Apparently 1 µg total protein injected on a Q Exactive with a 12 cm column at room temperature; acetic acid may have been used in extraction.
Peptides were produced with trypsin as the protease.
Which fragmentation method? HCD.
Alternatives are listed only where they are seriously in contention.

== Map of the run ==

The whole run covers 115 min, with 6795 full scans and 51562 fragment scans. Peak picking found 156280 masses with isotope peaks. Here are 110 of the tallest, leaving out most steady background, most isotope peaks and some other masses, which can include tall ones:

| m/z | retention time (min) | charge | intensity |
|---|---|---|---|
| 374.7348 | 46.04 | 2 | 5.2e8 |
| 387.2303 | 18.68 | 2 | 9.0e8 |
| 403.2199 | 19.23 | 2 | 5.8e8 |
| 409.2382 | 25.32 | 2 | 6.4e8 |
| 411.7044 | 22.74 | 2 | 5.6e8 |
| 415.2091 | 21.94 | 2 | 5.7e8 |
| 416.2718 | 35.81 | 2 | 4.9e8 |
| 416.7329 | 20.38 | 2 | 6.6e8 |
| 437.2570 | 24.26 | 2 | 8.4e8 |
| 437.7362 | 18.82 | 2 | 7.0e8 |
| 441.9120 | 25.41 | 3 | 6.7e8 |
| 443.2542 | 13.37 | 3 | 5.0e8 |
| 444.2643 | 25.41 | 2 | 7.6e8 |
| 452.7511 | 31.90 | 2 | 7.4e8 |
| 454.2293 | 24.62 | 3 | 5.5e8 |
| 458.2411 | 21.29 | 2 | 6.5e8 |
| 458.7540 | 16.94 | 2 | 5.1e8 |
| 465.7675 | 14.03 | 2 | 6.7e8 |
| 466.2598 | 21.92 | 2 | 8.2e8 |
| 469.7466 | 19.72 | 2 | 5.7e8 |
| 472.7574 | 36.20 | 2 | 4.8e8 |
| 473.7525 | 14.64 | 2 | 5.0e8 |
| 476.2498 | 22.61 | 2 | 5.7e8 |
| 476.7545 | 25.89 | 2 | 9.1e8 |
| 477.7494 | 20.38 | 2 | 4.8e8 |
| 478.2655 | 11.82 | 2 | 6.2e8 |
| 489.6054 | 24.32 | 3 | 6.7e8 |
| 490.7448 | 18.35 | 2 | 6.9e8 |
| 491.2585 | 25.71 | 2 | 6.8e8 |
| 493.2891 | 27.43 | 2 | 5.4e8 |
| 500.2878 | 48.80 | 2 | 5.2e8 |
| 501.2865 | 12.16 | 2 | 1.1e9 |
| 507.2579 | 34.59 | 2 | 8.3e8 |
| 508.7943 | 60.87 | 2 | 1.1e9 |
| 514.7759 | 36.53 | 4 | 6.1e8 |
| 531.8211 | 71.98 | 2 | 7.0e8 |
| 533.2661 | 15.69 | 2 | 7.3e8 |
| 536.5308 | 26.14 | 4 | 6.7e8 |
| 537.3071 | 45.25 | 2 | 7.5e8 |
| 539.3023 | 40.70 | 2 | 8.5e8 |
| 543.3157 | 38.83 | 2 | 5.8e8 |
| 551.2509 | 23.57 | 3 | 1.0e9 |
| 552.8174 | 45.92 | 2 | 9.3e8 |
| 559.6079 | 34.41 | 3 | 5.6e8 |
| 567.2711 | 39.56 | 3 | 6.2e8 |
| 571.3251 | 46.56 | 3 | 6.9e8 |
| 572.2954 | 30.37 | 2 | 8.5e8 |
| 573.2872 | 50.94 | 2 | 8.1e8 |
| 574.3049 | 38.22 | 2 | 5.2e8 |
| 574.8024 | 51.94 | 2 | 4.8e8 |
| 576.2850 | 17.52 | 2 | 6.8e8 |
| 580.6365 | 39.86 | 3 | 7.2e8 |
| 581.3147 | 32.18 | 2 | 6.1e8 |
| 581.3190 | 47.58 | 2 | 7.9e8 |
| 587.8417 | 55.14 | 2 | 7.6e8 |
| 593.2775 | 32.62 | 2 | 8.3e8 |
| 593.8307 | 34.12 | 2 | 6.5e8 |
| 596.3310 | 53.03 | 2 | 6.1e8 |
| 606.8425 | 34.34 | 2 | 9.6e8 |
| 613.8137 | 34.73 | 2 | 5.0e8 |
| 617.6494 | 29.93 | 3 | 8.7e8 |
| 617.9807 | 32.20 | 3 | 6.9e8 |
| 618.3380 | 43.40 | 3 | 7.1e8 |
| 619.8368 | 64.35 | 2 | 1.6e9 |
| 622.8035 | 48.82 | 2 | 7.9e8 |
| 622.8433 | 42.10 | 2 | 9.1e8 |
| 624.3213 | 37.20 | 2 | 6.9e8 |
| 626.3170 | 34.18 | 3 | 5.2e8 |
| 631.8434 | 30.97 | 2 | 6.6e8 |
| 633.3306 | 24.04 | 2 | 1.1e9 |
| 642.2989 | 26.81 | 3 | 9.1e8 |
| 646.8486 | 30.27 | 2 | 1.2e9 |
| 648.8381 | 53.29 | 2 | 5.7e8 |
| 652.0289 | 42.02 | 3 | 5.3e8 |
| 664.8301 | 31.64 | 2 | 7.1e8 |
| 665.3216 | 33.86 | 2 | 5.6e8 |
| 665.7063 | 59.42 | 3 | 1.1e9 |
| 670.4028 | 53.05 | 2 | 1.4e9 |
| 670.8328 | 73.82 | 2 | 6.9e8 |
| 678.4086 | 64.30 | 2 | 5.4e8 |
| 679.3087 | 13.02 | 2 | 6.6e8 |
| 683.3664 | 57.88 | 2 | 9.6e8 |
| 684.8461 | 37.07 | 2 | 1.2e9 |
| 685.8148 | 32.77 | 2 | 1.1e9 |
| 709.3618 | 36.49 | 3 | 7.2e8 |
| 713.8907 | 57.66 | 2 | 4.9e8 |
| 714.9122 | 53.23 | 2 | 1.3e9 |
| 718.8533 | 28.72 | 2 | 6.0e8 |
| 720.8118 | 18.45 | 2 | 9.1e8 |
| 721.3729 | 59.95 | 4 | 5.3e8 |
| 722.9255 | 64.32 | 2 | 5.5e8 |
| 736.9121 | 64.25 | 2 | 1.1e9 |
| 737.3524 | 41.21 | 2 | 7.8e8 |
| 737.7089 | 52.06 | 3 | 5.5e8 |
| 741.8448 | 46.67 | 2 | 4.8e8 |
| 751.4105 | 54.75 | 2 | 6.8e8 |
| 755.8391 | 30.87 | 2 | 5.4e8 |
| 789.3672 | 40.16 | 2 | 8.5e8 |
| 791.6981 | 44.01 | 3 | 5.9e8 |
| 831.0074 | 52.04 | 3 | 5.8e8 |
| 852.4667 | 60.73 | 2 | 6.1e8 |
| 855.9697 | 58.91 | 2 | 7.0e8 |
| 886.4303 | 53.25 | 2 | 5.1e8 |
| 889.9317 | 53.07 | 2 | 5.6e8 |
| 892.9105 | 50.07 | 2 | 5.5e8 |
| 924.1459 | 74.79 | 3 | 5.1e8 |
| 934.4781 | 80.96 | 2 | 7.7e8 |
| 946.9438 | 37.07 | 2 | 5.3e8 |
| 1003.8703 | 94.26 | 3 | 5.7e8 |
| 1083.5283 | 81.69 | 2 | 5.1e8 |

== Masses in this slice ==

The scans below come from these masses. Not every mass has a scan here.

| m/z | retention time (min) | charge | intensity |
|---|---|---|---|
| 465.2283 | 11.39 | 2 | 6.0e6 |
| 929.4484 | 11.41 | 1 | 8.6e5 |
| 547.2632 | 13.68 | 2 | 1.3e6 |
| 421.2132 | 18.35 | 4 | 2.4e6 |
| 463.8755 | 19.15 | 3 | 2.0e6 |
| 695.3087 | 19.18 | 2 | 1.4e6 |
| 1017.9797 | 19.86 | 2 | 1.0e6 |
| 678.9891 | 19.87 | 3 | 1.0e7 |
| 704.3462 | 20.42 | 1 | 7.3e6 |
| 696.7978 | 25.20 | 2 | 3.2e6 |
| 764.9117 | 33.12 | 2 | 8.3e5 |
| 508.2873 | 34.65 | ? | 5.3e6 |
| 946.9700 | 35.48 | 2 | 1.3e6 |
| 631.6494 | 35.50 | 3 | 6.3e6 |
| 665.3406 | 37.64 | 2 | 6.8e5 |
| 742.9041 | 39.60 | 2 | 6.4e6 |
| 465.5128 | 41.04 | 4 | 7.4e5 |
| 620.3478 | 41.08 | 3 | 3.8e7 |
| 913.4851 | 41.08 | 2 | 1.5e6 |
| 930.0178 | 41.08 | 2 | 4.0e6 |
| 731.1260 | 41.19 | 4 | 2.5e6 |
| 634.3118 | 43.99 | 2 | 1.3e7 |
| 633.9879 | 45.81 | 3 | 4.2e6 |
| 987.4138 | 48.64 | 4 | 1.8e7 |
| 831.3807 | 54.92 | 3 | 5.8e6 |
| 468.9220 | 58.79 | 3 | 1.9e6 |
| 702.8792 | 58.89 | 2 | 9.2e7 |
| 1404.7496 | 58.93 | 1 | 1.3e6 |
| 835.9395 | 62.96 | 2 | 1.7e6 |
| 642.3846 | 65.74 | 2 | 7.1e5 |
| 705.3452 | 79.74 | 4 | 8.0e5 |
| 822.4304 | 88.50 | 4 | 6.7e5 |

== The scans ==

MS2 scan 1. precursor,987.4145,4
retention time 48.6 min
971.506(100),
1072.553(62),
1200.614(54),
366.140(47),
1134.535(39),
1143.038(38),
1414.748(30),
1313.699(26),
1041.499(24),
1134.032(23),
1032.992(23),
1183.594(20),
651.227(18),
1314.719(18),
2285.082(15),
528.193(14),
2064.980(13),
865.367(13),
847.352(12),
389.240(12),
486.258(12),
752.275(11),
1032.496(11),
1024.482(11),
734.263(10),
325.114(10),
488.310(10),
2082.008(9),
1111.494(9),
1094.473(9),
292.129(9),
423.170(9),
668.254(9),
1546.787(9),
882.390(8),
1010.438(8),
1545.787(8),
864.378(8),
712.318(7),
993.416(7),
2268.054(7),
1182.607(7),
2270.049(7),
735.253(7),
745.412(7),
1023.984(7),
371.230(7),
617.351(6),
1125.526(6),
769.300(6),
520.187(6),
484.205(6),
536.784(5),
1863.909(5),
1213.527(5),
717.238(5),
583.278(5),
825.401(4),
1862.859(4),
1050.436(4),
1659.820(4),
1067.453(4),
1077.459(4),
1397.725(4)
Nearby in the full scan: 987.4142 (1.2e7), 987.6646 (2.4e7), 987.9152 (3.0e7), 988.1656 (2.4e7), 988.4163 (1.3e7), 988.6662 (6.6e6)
Peak labels: none
Proposed sequence: unassigned

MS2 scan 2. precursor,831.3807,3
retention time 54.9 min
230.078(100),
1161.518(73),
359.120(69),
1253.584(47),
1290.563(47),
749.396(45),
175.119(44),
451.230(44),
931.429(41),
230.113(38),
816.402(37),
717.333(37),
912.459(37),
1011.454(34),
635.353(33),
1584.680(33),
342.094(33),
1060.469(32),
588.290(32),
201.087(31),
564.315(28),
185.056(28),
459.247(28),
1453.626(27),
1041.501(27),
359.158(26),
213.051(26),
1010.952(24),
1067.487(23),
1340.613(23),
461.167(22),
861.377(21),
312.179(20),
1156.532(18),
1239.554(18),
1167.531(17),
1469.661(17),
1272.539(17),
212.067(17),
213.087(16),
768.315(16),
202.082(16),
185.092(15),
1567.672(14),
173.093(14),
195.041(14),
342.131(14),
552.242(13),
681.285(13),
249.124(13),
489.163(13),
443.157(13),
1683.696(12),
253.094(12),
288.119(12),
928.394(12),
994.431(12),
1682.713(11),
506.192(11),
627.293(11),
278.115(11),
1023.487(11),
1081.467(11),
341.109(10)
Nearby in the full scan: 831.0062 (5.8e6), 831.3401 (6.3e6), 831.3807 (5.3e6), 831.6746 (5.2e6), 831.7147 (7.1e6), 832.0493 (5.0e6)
Peak labels:
- 175.119: y1+ +R
- 451.230: y3+ +FE
- 564.315: y4+ +I
- 635.353: y5+ +A
- 749.396: y6+ +N
- 912.459: y7+ +Y
- 1041.501: y8+ +E
- 1156.532: y9+ +D
- 1253.584: y10+ +P
- 627.293: y10++
- 1340.613: y11+ +S
- 1469.661: y12+ +E
- 1584.680: y13+ +D
- 861.377: y14++ +H
- 1010.952: y17++ +GEL
- 1067.487: y18++ +L
- 1167.531: y20++ +AE
- 230.113: b3+ +SAA
- 359.158: b4+ +E
- 1023.487: b10+
- 1239.554: b12+ +ES
- 1567.672: y13-NH3+
- 342.131: PDE internal
- 1011.454: y17++ iso1
Proposed sequence: SAAELGELHDESPDEYNAIFER
Estimated probability: 99%
Looks chimeric with: DNEFMTADNYETEDVEEFHR (3+), giving b2+ 230.078, y2+ 312.179, b3+ 359.120, y3+ 459.247, b4+ 506.192, y4+ 588.290, y5+ 717.333, y6+ 816.402, y7+ 931.429, y8+ 1060.469, y9+ 1161.518, y10+ 1290.563, y11+ 1453.626

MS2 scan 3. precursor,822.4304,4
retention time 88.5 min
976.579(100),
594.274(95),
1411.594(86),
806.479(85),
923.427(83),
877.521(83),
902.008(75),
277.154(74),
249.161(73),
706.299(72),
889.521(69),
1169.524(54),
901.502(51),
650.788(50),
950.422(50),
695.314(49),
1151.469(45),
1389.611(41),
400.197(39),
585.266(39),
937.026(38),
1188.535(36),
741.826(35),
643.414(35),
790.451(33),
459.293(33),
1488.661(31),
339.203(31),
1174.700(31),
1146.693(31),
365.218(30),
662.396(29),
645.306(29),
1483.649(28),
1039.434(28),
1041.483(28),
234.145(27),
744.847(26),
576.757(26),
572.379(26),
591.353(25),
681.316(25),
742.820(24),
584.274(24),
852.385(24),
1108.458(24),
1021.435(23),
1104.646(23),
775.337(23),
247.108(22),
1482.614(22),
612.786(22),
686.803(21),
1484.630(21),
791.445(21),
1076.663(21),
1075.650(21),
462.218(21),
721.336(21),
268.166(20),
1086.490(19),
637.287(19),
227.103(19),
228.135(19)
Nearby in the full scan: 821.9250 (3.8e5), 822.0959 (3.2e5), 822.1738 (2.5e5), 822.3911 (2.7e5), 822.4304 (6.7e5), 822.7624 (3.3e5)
Peak labels:
- 459.293: y4+
- 572.379: y5+ +L
- 643.414: y6+ +A
- 806.479: y7+ +Y
- 877.521: y8+ +A
- 976.579: y9+ +V
- 1075.650: y10+ +V
- 1146.693: y11+ +A
Proposed sequence: AVTYLEKHLDEVSGNAYTM[Oxidation]AVVAYALQLAK picked at isotope +2
Estimated probability: 80%
Could also be: AVTYLEKHLDEVSGN[Deamidated]AYTM[Oxidation]AVVAYALQLAK picked at isotope +1 [5%]

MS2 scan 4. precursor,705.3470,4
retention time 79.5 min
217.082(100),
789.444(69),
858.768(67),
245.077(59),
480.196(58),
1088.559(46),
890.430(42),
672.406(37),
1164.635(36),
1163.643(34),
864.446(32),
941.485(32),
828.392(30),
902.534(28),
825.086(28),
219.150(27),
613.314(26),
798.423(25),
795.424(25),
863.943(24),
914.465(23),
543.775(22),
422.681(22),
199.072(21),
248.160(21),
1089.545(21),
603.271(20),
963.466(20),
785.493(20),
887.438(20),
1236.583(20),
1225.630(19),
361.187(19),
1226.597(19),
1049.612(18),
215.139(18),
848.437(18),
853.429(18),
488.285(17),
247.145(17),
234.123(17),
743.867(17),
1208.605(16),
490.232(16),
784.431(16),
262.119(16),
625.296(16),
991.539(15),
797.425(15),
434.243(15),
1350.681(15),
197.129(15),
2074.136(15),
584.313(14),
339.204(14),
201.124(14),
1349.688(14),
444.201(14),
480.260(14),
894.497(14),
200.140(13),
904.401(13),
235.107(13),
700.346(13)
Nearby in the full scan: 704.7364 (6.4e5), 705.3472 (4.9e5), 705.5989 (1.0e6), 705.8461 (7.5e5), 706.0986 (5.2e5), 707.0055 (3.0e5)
Peak labels:
- 248.160: y2+ +TK
- 434.243: y3+ +W
- 700.346: y5+ +HE
- 941.485: y7+ +IQ
- 1088.559: y8+ +F
- 1225.630: y9+ +H
- 613.314: y9++
- 798.423: y13++
- 863.943: y14++ +M
- 914.465: y15++ +T
- 825.086: y20+++
- 858.768: y21+++ +T
- 245.077: b2+ +DE
- 603.271: b5+ +TTR
- 828.392: b7+ +PQ
- 1208.605: y9-NH3+
- 217.082: a2+
- 490.232: PQYT internal
- 864.446: y14++ iso1
Proposed sequence: DETTRPQYTMSGILHFIQHEWTK
Estimated probability: 99%

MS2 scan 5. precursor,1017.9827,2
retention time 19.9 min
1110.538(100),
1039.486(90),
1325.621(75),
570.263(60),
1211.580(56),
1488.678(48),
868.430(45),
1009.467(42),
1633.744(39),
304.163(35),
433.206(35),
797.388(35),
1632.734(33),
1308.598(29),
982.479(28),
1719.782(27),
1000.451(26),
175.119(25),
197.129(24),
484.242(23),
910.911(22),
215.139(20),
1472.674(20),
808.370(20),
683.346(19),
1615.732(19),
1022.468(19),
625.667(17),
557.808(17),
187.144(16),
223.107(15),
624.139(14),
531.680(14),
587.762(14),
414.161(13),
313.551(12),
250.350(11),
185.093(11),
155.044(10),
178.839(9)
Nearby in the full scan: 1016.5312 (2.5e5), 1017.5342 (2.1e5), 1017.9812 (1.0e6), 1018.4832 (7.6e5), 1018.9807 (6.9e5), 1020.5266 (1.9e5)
Peak labels:
- 175.119: y1+ +R
- 304.163: y2+ +E
- 433.206: y3+ +E
- 570.263: y4+ +H
- 683.346: y5+ +L
- 797.388: y6+ +N
- 868.430: y7+ +A
- 982.479: y8+ +N
- 1039.486: y9+ +G
- 1110.538: y10+ +A
- 1211.580: y11+ +T
- 1325.621: y12+ +N
- 1488.678: y13+ +Y
- 1632.734: y15+ +GS
- 1719.782: y16+ +S
- 910.911: y17++ +T
- 215.139: b2+ +IT
- 1022.468: y9-NH3+
- 1308.598: y12-NH3+
- 1615.732: y15-NH3+
- 808.370: y15-NH3++
- 197.129: b2-H2O+
- 187.144: a2+
- 1009.467: parent-NH3++
- 1633.744: y15+ iso1
Proposed sequence: ITTSGSYNTAGNANLHEER
Estimated probability: 99%

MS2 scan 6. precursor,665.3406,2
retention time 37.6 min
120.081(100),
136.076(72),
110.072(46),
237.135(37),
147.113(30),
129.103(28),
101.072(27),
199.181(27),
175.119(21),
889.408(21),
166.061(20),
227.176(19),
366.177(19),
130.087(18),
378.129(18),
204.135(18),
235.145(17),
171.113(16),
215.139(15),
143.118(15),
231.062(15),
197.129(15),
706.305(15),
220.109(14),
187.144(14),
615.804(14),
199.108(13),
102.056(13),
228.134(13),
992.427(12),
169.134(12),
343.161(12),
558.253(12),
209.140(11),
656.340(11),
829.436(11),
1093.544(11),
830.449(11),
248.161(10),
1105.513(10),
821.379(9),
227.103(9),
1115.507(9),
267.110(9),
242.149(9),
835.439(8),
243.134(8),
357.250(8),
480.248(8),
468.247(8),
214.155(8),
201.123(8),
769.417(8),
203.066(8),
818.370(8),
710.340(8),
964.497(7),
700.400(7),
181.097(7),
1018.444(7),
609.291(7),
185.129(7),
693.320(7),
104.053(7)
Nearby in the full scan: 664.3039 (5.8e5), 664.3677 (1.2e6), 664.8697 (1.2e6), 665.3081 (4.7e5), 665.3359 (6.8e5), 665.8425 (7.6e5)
Peak labels:
- 147.113: y1+ +K
- 204.135: y2+ +G
- 480.248: y4+ +FE
- 609.291: y5+ +E
- 964.497: y8+ +LEI
- 1093.544: y9+ +E
- 615.804: y10++ +H
- 237.135: b2+ +VH
- 366.177: b3+ +E
- 129.103: y1-H2O+
- 130.087: y1-NH3+
- 209.140: a2+
- 656.340: parent-H2O++
- 102.056: imm(E)
- 110.072: imm(H)
- 120.081: imm(F)
Proposed sequence: VHELEIEFEGK
Estimated probability: 99%

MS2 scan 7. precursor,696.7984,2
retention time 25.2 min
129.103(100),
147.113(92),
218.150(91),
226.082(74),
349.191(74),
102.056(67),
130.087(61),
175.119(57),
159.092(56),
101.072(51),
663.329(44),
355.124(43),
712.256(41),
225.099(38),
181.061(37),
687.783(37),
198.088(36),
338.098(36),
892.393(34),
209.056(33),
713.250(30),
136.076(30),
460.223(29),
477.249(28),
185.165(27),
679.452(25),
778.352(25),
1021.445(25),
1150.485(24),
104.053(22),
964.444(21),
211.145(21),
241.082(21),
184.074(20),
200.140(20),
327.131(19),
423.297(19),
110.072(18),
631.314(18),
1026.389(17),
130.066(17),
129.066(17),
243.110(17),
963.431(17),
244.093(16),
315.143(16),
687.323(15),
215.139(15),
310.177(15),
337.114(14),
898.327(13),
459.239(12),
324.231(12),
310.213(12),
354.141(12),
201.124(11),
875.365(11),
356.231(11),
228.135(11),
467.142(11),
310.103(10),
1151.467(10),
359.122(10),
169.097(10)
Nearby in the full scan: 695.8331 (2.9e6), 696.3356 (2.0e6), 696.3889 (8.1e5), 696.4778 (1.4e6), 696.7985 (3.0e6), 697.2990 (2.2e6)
Peak labels:
- 147.113: y1+ +K
- 218.150: y2+ +A
- 349.191: y3+ +M
- 477.249: y4+ +Q
- 663.329: y5+ +W
- 778.352: y6+ +D
- 892.393: y7+ +N
- 1021.445: y8+ +E
- 1150.485: y9+ +E
- 243.110: b2+ +QN
- 129.103: y1-H2O+
- 130.087: y1-NH3+
- 200.140: y2-H2O+
- 201.124: y2-NH3+
- 459.239: y4-H2O+
- 460.223: y4-NH3+
- 875.365: y7-NH3+
- 225.099: b2-H2O+
- 226.082: b2-NH3+
- 354.141: b3-H2O+
- 355.124: b3-NH3+
- 712.256: b6-H2O+
- 898.327: b7-H2O+
- 1026.389: b8-H2O+
- 101.072: a1+
- 244.093: NE internal
- 315.143: WQ internal
- 359.122: END internal
- 102.056: imm(E)
- 104.053: imm(M)
- 159.092: imm(W)
Proposed sequence: QNEENDWQMAK
Estimated probability: 99%

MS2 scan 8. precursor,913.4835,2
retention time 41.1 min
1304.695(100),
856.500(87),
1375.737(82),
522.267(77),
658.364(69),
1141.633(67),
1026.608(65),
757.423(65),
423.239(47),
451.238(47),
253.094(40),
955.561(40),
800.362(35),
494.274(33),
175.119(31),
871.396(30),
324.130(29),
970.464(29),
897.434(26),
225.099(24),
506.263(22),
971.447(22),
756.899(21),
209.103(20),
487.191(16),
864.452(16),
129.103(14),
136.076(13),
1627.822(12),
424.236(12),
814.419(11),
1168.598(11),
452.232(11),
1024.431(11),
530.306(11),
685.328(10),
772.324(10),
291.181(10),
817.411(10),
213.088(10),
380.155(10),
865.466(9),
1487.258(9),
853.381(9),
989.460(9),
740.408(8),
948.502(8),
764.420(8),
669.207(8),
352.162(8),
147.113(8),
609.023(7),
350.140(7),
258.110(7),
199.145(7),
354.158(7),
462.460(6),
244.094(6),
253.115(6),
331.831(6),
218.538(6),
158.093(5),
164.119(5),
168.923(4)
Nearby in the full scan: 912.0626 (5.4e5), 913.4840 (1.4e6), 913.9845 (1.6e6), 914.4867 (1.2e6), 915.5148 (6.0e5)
Peak labels:
- 175.119: y1+ +R
- 530.306: y6+
- 658.364: y8+ +GA
- 757.423: y9+ +V
- 856.500: y10+ +V
- 955.561: y11+ +V
- 1026.608: y12+ +A
- 1141.633: y13+ +D
- 1304.695: y14+ +Y
- 1375.737: y15+ +A
- 756.899: y16++ +H
- 1627.822: y17+ +D
- 814.419: y17++
- 199.145: b2+ +VV
- 522.267: b5+ +DHA
- 685.328: b6+ +Y
- 800.362: b7+ +D
- 871.396: b8+ +A
- 970.464: b9+ +V
- 1168.598: b11+ +VV
- 158.093: y1-NH3+
- 740.408: y9-NH3+
- 853.381: b8-H2O+
- 817.411: b18-H2O++
- 494.274: a5+
- 209.103: HA internal
- 225.099: DH-CO internal
- 253.094: DH internal
- 324.130: DHA internal
- 352.162: VDH internal
- 487.191: DHAY internal
- 136.076: imm(Y)
Proposed sequence: VVDHAYDAVVVGAGGAGLR
Estimated probability: 99%

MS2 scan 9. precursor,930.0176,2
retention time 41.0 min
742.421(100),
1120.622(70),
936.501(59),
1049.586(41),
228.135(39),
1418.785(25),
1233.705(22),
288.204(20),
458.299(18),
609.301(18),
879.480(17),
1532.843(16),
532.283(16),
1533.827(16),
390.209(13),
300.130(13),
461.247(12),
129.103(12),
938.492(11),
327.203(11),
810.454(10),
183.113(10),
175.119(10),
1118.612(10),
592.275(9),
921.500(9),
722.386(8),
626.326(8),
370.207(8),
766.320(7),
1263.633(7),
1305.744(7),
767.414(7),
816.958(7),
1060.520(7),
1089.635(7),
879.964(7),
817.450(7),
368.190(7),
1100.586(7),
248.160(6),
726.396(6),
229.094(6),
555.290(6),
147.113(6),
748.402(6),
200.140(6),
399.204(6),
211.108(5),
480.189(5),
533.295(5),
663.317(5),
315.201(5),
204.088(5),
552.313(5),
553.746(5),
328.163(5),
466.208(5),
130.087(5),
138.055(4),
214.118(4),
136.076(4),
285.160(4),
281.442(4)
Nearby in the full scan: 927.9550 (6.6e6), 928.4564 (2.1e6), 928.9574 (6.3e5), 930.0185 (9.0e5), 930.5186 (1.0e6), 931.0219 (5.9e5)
Peak labels:
- 175.119: y1+ +R
- 390.209: y4+ +SGA
- 461.247: y5+ +A
- 532.283: y6+ +A
- 742.421: y8+ +PL
- 879.480: y9+ +H
- 936.501: y10+ +G
- 1049.586: y11+ +L
- 1120.622: y12+ +A
- 1233.705: y13+ +I
- 1418.785: y16+ +GGA
- 1532.843: y17+ +N
- 228.135: b2+ +LN
- 327.203: b3+ +V
- 555.290: b6+ +NGG
- 626.326: b7+ +A
- 810.454: b9+ +IA
- 211.108: b2-NH3+
- 609.301: b7-NH3+
- 722.386: b8-NH3+
- 1100.586: b12-NH3+
- 200.140: a2+
- 921.500: parent-NH3++
- 214.118: NV internal
- 229.094: NGG internal
- 300.130: NGGA internal
- 328.163: NVN internal
Proposed sequence: LNVNGGAIALGHPLAASGAR
Estimated probability: 99%

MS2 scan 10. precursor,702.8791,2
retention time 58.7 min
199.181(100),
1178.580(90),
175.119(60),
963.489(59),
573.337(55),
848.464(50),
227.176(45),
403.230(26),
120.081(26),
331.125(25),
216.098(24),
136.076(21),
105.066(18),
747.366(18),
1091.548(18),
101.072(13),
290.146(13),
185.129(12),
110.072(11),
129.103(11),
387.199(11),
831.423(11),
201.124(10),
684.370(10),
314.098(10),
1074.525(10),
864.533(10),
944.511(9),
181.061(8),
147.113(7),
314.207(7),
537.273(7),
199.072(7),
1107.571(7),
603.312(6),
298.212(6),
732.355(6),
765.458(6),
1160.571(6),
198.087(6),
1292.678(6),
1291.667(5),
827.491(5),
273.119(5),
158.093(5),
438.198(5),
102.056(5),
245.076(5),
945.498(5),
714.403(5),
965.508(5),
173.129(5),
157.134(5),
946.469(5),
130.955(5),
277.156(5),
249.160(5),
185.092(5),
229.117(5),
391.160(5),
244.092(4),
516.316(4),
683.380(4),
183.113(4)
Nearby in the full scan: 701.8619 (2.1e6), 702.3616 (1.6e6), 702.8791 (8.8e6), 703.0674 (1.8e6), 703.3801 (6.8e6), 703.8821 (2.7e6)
Peak labels:
- 175.119: y1+ +R
- 290.146: y2+ +D
- 403.230: y3+ +L
- 516.316: y4+ +I
- 573.337: y5+ +G
- 848.464: y7+ +FQ
- 963.489: y8+ +D
- 1091.548: y9+ +Q
- 1178.580: y10+ +S
- 1291.667: y11+ +L
- 227.176: b2+ +LL
- 314.207: b3+ +S
- 158.093: y1-NH3+
- 273.119: y2-NH3+
- 683.380: y6-H2O+
- 684.370: y6-NH3+
- 946.469: y8-NH3+
- 1074.525: y9-NH3+
- 537.273: y9-H2O++
- 1160.571: y10-H2O+
- 199.181: a2+
- 173.129: LS-CO internal
- 183.113: LS-H2O internal
- 198.087: SQ-H2O internal
- 201.124: LS internal
- 216.098: SQ internal
- 229.117: LD internal
- 244.092: QD internal
- 331.125: SQD internal
- 391.160: QDF internal
- 101.072: imm(Q)
- 120.081: imm(F)
- 1292.678: y11+ iso1
Proposed sequence: LLSQDFQGILDR
Estimated probability: 99%

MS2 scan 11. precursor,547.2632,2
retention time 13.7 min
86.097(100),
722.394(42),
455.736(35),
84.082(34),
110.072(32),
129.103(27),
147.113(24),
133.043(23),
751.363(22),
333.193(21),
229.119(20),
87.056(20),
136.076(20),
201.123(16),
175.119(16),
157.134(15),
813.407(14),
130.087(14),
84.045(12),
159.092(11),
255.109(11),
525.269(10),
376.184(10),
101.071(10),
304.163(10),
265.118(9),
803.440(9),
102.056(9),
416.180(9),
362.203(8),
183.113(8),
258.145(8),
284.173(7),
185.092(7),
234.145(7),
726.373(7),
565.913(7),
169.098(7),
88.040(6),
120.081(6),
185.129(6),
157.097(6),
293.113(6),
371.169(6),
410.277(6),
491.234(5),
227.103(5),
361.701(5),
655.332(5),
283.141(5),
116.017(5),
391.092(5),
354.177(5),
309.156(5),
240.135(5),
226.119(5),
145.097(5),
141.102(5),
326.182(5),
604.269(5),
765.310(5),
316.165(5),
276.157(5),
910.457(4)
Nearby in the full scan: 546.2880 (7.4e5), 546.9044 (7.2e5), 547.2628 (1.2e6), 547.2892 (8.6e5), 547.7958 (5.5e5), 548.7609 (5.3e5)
Peak labels:
- 147.113: y1+ +K
- 234.145: y2+ +S
- 362.203: y3+ +Q
- 525.269: y4+ +Y
- 751.363: y6+ +PE
- 376.184: y6++
- 229.119: b2+ +LD
- 129.103: y1-H2O+
- 130.087: y1-NH3+
- 201.123: a2+
- 84.045: imm(E-H2O)
- 84.082: imm(K-NH3)
- 86.097: imm(L/I)
- 87.056: imm(N)
- 88.040: imm(D)
- 101.071: imm(Q)
- 102.056: imm(E)
- 136.076: imm(Y)
Proposed sequence: LDNPEYQSK
Estimated probability: 99%

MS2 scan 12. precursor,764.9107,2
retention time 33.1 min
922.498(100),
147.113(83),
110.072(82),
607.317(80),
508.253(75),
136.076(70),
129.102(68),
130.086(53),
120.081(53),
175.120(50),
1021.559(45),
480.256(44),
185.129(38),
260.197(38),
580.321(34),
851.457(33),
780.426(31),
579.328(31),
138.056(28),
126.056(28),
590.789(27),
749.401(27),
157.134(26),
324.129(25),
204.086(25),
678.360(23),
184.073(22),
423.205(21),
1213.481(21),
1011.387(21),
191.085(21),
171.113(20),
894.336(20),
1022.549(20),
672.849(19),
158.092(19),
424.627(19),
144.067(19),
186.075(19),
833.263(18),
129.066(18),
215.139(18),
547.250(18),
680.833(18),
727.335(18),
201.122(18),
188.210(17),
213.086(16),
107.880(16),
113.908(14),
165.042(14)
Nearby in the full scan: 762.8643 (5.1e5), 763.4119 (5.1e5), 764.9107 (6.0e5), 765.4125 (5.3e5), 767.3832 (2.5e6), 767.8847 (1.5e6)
Peak labels:
- 147.113: y1+ +K
- 260.197: y2+ +I
- 780.426: y8+
- 851.457: y9+ +A
- 922.498: y10+ +A
- 1021.559: y11+ +V
- 672.849: y14++ +ADH
- 185.129: b2+ +LA
- 508.253: b5+ +ADH
- 607.317: b6+ +V
- 678.360: b7+ +A
- 749.401: b8+ +A
- 129.102: y1-H2O+
- 130.086: y1-NH3+
- 590.789: b13-H2O++
- 157.134: a2+
- 480.256: a5+
- 579.328: a6+
- 129.066: AG internal
- 171.113: VA internal
- 324.129: ADH internal
- 110.072: imm(H)
- 120.081: imm(F)
Proposed sequence: LAADHVAAGSFGTAIK
Estimated probability: 90%

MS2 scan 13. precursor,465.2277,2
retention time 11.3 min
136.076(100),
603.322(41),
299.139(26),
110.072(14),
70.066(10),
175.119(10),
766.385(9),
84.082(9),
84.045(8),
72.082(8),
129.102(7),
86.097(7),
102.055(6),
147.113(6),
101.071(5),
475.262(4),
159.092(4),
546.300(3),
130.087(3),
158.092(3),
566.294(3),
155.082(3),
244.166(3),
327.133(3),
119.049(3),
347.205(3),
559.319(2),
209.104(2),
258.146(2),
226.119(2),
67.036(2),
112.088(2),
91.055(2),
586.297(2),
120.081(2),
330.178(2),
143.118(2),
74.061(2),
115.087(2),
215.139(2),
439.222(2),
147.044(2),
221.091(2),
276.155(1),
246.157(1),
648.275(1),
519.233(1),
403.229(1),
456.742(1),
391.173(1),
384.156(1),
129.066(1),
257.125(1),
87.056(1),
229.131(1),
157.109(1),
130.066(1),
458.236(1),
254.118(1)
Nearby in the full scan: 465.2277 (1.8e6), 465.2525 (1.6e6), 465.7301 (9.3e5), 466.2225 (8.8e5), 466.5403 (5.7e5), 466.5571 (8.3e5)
Peak labels:
- 175.119: y1+ +R
- 246.157: y2+ +A
- 347.205: y3+ +T
- 475.262: y4+ +Q
- 546.300: y5+ +A
- 603.322: y6+ +G
- 766.385: y7+ +Y
- 327.133: b2+ +YY
- 384.156: b3+ +G
- 157.109: y1-H2O+
- 158.092: y1-NH3+
- 229.131: y2-NH3+
- 330.178: y3-NH3+
- 458.236: y4-NH3+
- 586.297: y6-NH3+
- 299.139: a2+
- 129.066: GA internal
- 221.091: YG internal
- 257.125: GAQ internal
- 74.061: imm(T)
- 84.045: imm(Q-NH3)
- 101.071: imm(Q)
- 112.088: imm(R-NH3)
- 136.076: imm(Y)
Proposed sequence: YYGAQTAR
Estimated probability: 99%

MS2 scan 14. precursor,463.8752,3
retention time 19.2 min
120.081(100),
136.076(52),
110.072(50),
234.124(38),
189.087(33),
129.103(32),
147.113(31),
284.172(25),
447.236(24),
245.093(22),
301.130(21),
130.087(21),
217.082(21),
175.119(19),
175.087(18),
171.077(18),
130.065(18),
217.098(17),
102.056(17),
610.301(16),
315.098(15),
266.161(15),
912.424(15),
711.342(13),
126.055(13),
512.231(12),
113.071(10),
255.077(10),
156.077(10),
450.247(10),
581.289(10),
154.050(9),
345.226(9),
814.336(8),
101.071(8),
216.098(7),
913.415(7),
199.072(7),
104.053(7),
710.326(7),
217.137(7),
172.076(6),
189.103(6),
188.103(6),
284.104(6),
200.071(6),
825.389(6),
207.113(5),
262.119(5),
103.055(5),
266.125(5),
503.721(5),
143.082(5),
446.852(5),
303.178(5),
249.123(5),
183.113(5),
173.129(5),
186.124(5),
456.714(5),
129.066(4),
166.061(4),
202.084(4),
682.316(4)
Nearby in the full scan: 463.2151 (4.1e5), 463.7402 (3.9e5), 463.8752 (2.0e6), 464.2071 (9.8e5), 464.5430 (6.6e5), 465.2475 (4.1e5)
Peak labels:
- 147.113: y1+ +K
- 284.172: y2+ +H
- 447.236: y3+ +Y
- 610.301: y4+ +Y
- 711.342: y5+ +T
- 825.389: y6+ +N
- 912.424: y7+ +S
- 456.714: y7++
- 262.119: b2+ +NF
- 129.103: y1-H2O+
- 130.087: y1-NH3+
- 266.161: y2-H2O+
- 512.231: y8-H2O++
- 245.093: b2-NH3+
- 234.124: a2+
- 188.103: NT-CO internal
- 189.087: SE-CO internal
- 199.072: SE-H2O internal
- 202.084: SN internal
- 216.098: NT internal
- 217.082: SE internal
- 301.130: YH internal
- 102.056: imm(E)
- 110.072: imm(H)
- 120.081: imm(F)
- 136.076: imm(Y)
Proposed sequence: NFSESNTYYHK
Estimated probability: 99%

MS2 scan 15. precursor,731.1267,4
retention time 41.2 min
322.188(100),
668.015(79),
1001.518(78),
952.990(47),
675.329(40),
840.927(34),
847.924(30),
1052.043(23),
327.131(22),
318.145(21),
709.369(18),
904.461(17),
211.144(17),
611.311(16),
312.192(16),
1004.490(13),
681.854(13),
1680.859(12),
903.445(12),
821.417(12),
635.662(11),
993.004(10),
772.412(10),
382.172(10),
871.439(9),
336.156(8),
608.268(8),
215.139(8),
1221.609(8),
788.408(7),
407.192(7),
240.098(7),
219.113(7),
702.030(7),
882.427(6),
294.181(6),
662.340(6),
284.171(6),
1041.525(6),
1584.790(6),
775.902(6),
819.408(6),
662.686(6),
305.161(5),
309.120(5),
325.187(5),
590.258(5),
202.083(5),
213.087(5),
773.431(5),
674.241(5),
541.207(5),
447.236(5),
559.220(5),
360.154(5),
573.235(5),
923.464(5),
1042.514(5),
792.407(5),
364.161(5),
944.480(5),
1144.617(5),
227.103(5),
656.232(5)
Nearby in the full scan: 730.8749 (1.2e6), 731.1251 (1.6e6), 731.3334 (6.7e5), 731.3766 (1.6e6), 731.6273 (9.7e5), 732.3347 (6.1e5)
Peak labels:
- 322.188: y2+ +FR
- 219.113: y3++ +D
- 871.439: y7+
- 681.854: y11++
- 775.902: y13++ +ST
- 819.408: y14++ +S
- 847.924: y15++ +G
- 904.461: y16++ +L
- 952.990: y17++ +P
- 635.662: y17+++
- 1001.518: y18++ +P
- 668.015: y18+++
- 1052.043: y19++ +T
- 336.156: b3+ +STF
- 407.192: b4+ +A
- 608.268: b6+ +SN
- 305.161: y2-NH3+
- 944.480: y17-NH3++
- 993.004: y18-NH3++
- 318.145: b3-H2O+
- 590.258: b6-H2O+
- 202.083: SN internal
- 211.144: PL internal
- 215.139: LT internal
- 294.181: PLT-H2O internal
- 312.192: PLT internal
- 325.187: NPL internal
Proposed sequence: STFASNPLTPPLGSSTPTHRPHVTDFR picked at isotope +1
Estimated probability: 98%

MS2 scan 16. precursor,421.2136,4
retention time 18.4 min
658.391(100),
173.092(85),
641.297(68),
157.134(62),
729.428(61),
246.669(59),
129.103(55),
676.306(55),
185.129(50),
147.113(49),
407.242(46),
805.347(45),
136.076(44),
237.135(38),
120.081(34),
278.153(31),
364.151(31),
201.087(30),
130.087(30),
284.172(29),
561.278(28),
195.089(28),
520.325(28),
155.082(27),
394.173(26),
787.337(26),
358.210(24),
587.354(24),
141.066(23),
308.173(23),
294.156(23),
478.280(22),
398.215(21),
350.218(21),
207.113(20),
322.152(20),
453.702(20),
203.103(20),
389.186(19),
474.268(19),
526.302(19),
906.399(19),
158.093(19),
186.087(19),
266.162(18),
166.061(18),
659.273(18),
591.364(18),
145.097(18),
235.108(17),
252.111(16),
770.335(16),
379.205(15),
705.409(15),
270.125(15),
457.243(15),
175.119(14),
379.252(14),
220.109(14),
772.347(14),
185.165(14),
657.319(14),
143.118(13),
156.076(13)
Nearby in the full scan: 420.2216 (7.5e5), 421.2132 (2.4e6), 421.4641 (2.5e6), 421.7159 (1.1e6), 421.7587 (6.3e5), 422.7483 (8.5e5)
Peak labels:
- 147.113: y1+ +K
- 284.172: y2+ +H
- 398.215: y3+ +N
- 561.278: y4+ +Y
- 676.306: y5+ +D
- 805.347: y6+ +E
- 906.399: y7+ +T
- 453.702: y7++
- 350.218: b3+ +IVH
- 407.242: b4+ +G
- 520.325: b5+ +L
- 591.364: b6+ +A
- 705.409: b7+ +N
- 129.103: y1-H2O+
- 130.087: y1-NH3+
- 266.162: y2-H2O+
- 659.273: y5-NH3+
- 787.337: y6-H2O+
- 394.173: y6-H2O++
- 185.165: a2+
- 294.156: VHG internal
- 308.173: HGL internal
- 136.076: imm(Y)
Proposed sequence: IVHGLANATEDYNHK
Estimated probability: 99%

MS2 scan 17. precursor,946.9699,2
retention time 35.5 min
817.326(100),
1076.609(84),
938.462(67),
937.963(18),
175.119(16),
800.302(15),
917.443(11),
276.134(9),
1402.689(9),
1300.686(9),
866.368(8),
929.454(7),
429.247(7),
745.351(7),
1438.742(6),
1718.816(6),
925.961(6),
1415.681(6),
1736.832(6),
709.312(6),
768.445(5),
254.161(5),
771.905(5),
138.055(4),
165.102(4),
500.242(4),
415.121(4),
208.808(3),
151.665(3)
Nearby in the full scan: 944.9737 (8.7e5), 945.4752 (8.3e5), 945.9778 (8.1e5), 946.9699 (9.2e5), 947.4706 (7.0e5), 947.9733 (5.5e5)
Peak labels:
- 175.119: y1+ +R
- 1076.609: y10+
- 1736.832: y16+
- 254.161: b2+ +RP
- 817.326: b7+
- 1718.816: b16+
- 800.302: b7-NH3+
- 709.312: b13-H2O++
- 937.963: parent-H2O++
- 938.462: parent-NH3++
Proposed sequence: RPSSNC[Carbamidomethyl]DPYTVTGALVR
Estimated probability: 90%

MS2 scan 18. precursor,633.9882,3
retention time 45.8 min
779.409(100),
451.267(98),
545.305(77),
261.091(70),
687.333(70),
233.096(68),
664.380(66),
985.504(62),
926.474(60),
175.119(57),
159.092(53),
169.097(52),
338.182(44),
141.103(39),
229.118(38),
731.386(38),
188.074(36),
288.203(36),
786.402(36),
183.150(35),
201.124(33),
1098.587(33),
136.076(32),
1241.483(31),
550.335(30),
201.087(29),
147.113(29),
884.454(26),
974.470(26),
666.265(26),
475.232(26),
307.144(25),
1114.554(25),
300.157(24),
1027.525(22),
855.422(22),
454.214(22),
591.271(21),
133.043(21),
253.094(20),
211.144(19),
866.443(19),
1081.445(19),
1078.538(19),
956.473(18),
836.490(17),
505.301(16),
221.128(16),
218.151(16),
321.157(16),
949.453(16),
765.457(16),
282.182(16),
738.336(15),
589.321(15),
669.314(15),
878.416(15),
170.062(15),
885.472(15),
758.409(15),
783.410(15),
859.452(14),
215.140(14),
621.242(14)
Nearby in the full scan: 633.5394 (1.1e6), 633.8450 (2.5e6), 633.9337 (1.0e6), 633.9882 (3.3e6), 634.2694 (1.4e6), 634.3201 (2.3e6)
Peak labels:
- 175.119: y1+ +R
- 338.182: y2+ +Y
- 451.267: y3+ +I
- 550.335: y4+ +V
- 664.380: y5+ +N
- 779.409: y6+ +D
- 926.474: y7+ +F
- 1027.525: y8+ +T
- 1114.554: y9+ +S
- 687.333: b6+
- 786.402: b7+ +V
- 321.157: y2-NH3+
- 211.144: b2-NH3+
- 855.422: b8-H2O+
- 956.473: b9-H2O+
- 758.409: a7+
- 136.076: imm(Y)
Proposed sequence: KVDQSEVSTFDNVIYR
Estimated probability: 99%

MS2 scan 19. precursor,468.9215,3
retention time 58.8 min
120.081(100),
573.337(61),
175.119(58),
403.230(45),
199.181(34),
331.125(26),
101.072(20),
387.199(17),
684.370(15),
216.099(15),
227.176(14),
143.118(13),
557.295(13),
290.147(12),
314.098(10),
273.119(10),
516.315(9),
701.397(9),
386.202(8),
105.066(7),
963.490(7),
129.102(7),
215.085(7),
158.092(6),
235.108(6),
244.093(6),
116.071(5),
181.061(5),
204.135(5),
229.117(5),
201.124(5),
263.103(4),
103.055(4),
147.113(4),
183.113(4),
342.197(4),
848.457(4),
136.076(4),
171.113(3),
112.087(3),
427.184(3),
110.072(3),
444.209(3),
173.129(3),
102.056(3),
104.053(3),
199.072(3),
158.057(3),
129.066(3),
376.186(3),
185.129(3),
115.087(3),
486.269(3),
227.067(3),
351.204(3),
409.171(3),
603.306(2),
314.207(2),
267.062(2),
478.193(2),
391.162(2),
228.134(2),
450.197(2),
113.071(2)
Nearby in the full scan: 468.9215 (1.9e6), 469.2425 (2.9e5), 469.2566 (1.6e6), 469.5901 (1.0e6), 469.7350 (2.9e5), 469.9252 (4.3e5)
Same neutral mass as scan 10, in a different charge state and at about the same time. The peaks in common include that scan's b3+, y1+, y2+, y3+, y4+, y5+, y7+ and y8+.
Peak labels:
- 175.119: y1+ +R
- 290.147: y2+ +D
- 403.230: y3+ +L
- 516.315: y4+ +I
- 573.337: y5+ +G
- 701.397: y6+ +Q
- 351.204: y6++
- 848.457: y7+ +F
- 963.490: y8+ +D
- 227.176: b2+ +LL
- 314.207: b3+ +S
- 557.295: b5+ +QD
- 158.092: y1-NH3+
- 273.119: y2-NH3+
- 386.202: y3-NH3+
- 684.370: y6-NH3+
- 342.197: y6-H2O++
- 199.181: a2+
- 143.118: GI-CO internal
- 171.113: GI internal
- 173.129: LS-CO internal
- 183.113: LS-H2O internal
- 201.124: LS internal
- 216.099: SQ internal
- 229.117: LD internal
- 235.108: DF-CO internal
- 244.093: QD internal
- 263.103: DF internal
- 331.125: SQD internal
- 391.162: QDF internal
- 444.209: LSQD internal
- 478.193: SQDF internal
- 101.072: imm(Q)
- 112.087: imm(R-NH3)
- 120.081: imm(F)
Proposed sequence: LLSQDFQGILDR
Estimated probability: 99%

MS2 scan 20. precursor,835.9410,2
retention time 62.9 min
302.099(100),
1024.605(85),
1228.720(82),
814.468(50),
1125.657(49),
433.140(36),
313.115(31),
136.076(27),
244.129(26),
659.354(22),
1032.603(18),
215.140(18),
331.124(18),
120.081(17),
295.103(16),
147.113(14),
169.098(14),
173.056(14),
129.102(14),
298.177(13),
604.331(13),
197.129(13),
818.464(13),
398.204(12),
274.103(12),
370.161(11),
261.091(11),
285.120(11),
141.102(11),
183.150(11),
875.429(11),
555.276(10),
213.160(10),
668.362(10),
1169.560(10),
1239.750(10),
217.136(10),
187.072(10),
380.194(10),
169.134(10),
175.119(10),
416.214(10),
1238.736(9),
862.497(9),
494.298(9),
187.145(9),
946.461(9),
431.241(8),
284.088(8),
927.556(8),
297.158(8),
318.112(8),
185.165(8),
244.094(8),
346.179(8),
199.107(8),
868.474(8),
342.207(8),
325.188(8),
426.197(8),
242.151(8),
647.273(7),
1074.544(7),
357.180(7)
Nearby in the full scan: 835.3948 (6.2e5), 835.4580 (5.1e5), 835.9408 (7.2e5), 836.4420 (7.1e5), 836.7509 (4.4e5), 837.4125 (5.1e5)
Peak labels:
- 147.113: y1+ +K
- 814.468: y7+
- 927.556: y8+ +L
- 1024.605: y9+ +P
- 1125.657: y10+ +T
- 1238.736: y11+ +I
- 173.056: b2+ +DG
- 302.099: b3+ +E
- 433.140: b4+ +M
- 647.273: b6+ +IT
- 129.102: y1-H2O+
- 284.088: b3-H2O+
- 274.103: a3+
- 318.112: GEM internal
- 346.179: MIT internal
- 357.180: LNE internal
- 555.276: PTLNE internal
- 668.362: PTLNEI internal
- 1239.750: y11+ iso1
Proposed sequence: DGEMITPLPTLNEIK
Estimated probability: 98%
Looks chimeric with: EGGSIPVTLTIQDLTK (2+), giving b2+ 187.072, b3+ 244.094, b4+ 331.124, y5+ 604.331, y7+ 818.464, y11+ 1228.720

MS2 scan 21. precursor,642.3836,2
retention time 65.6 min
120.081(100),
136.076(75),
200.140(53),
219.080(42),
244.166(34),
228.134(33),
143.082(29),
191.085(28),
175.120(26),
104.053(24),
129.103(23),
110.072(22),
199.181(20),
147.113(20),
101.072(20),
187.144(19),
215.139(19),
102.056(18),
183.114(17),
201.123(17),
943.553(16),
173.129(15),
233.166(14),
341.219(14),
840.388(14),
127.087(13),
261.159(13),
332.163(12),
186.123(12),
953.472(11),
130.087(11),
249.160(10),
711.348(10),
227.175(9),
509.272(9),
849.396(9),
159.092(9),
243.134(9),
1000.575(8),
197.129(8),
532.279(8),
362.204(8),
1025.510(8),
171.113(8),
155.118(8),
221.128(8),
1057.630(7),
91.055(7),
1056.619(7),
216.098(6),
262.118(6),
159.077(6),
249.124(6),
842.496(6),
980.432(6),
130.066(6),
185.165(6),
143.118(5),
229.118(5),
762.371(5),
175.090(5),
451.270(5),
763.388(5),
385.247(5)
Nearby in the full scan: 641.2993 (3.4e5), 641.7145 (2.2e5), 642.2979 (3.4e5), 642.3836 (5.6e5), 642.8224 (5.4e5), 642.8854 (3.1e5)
Peak labels:
- 147.113: y1+ +K
- 244.166: y2+ +P
- 842.496: y8+
- 943.553: y9+ +T
- 228.134: b2+ +NL
- 341.219: b3+ +I
- 129.103: y1-H2O+
- 130.087: y1-NH3+
- 200.140: a2+
Proposed sequence: NLITGLLTVDPK
Estimated probability: 90%

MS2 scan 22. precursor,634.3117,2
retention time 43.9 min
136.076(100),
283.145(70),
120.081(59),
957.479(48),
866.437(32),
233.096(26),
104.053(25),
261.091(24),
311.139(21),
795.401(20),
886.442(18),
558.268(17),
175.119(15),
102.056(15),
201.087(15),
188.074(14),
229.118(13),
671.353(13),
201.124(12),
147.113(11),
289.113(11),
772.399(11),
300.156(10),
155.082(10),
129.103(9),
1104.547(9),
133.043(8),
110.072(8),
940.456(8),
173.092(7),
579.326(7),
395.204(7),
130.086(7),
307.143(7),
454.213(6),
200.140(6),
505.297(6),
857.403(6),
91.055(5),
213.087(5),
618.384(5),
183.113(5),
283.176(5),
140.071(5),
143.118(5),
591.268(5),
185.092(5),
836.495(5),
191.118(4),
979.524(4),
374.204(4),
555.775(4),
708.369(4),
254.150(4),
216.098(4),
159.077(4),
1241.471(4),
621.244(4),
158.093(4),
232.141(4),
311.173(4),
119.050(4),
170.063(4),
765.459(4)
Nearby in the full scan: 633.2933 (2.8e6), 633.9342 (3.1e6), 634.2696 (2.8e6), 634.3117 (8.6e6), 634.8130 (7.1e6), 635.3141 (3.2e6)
Peak labels:
- 175.119: y1+ +R
- 395.204: y3+ +GY
- 558.268: y4+ +Y
- 671.353: y5+ +L
- 772.399: y6+ +T
- 886.442: y7+ +N
- 957.479: y8+ +A
- 1104.547: y9+ +F
- 311.139: b2+ +YF
- 158.093: y1-NH3+
- 940.456: y8-NH3+
- 283.145: a2+
- 216.098: NT internal
- 120.081: imm(F)
- 136.076: imm(Y)
Proposed sequence: YFANTLYGYR
Estimated probability: 99%

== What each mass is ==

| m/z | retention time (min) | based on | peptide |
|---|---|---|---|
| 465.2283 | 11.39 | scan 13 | YYGAQTAR |
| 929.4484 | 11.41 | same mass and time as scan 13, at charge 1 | YYGAQTAR |
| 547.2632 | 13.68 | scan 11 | LDNPEYQSK |
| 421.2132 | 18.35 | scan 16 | IVHGLANATEDYNHK |
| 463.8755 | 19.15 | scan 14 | NFSESNTYYHK |
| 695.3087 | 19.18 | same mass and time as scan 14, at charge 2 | NFSESNTYYHK |
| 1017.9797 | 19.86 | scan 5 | ITTSGSYNTAGNANLHEER |
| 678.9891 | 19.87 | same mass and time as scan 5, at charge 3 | ITTSGSYNTAGNANLHEER |
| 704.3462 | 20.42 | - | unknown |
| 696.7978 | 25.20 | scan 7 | QNEENDWQMAK |
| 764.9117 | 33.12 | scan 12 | LAADHVAAGSFGTAIK |
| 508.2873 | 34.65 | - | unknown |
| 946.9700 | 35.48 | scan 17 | RPSSNC[Carbamidomethyl]DPYTVTGALVR |
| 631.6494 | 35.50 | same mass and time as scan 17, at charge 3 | RPSSNC[Carbamidomethyl]DPYTVTGALVR |
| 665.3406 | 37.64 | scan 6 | VHELEIEFEGK |
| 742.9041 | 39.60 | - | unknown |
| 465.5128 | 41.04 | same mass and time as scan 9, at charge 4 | LNVNGGAIALGHPLAASGAR |
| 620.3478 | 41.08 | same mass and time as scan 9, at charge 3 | LNVNGGAIALGHPLAASGAR |
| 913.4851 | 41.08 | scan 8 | VVDHAYDAVVVGAGGAGLR |
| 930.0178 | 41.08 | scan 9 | LNVNGGAIALGHPLAASGAR |
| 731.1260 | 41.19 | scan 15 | STFASNPLTPPLGSSTPTHRPHVTDFR picked at isotope +1 |
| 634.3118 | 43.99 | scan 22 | YFANTLYGYR |
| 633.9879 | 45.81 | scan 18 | KVDQSEVSTFDNVIYR |
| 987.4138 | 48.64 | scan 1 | unknown |
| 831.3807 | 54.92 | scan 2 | SAAELGELHDESPDEYNAIFER |
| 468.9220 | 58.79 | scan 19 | LLSQDFQGILDR |
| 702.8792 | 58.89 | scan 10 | LLSQDFQGILDR |
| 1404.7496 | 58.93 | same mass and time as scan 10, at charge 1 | LLSQDFQGILDR |
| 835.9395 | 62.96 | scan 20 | DGEMITPLPTLNEIK |
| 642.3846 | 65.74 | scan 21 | NLITGLLTVDPK |
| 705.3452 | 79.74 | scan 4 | DETTRPQYTMSGILHFIQHEWTK |
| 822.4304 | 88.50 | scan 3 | AVTYLEKHLDEVSGNAYTM[Oxidation]AVVAYALQLAK picked at isotope +2 (uncertain) |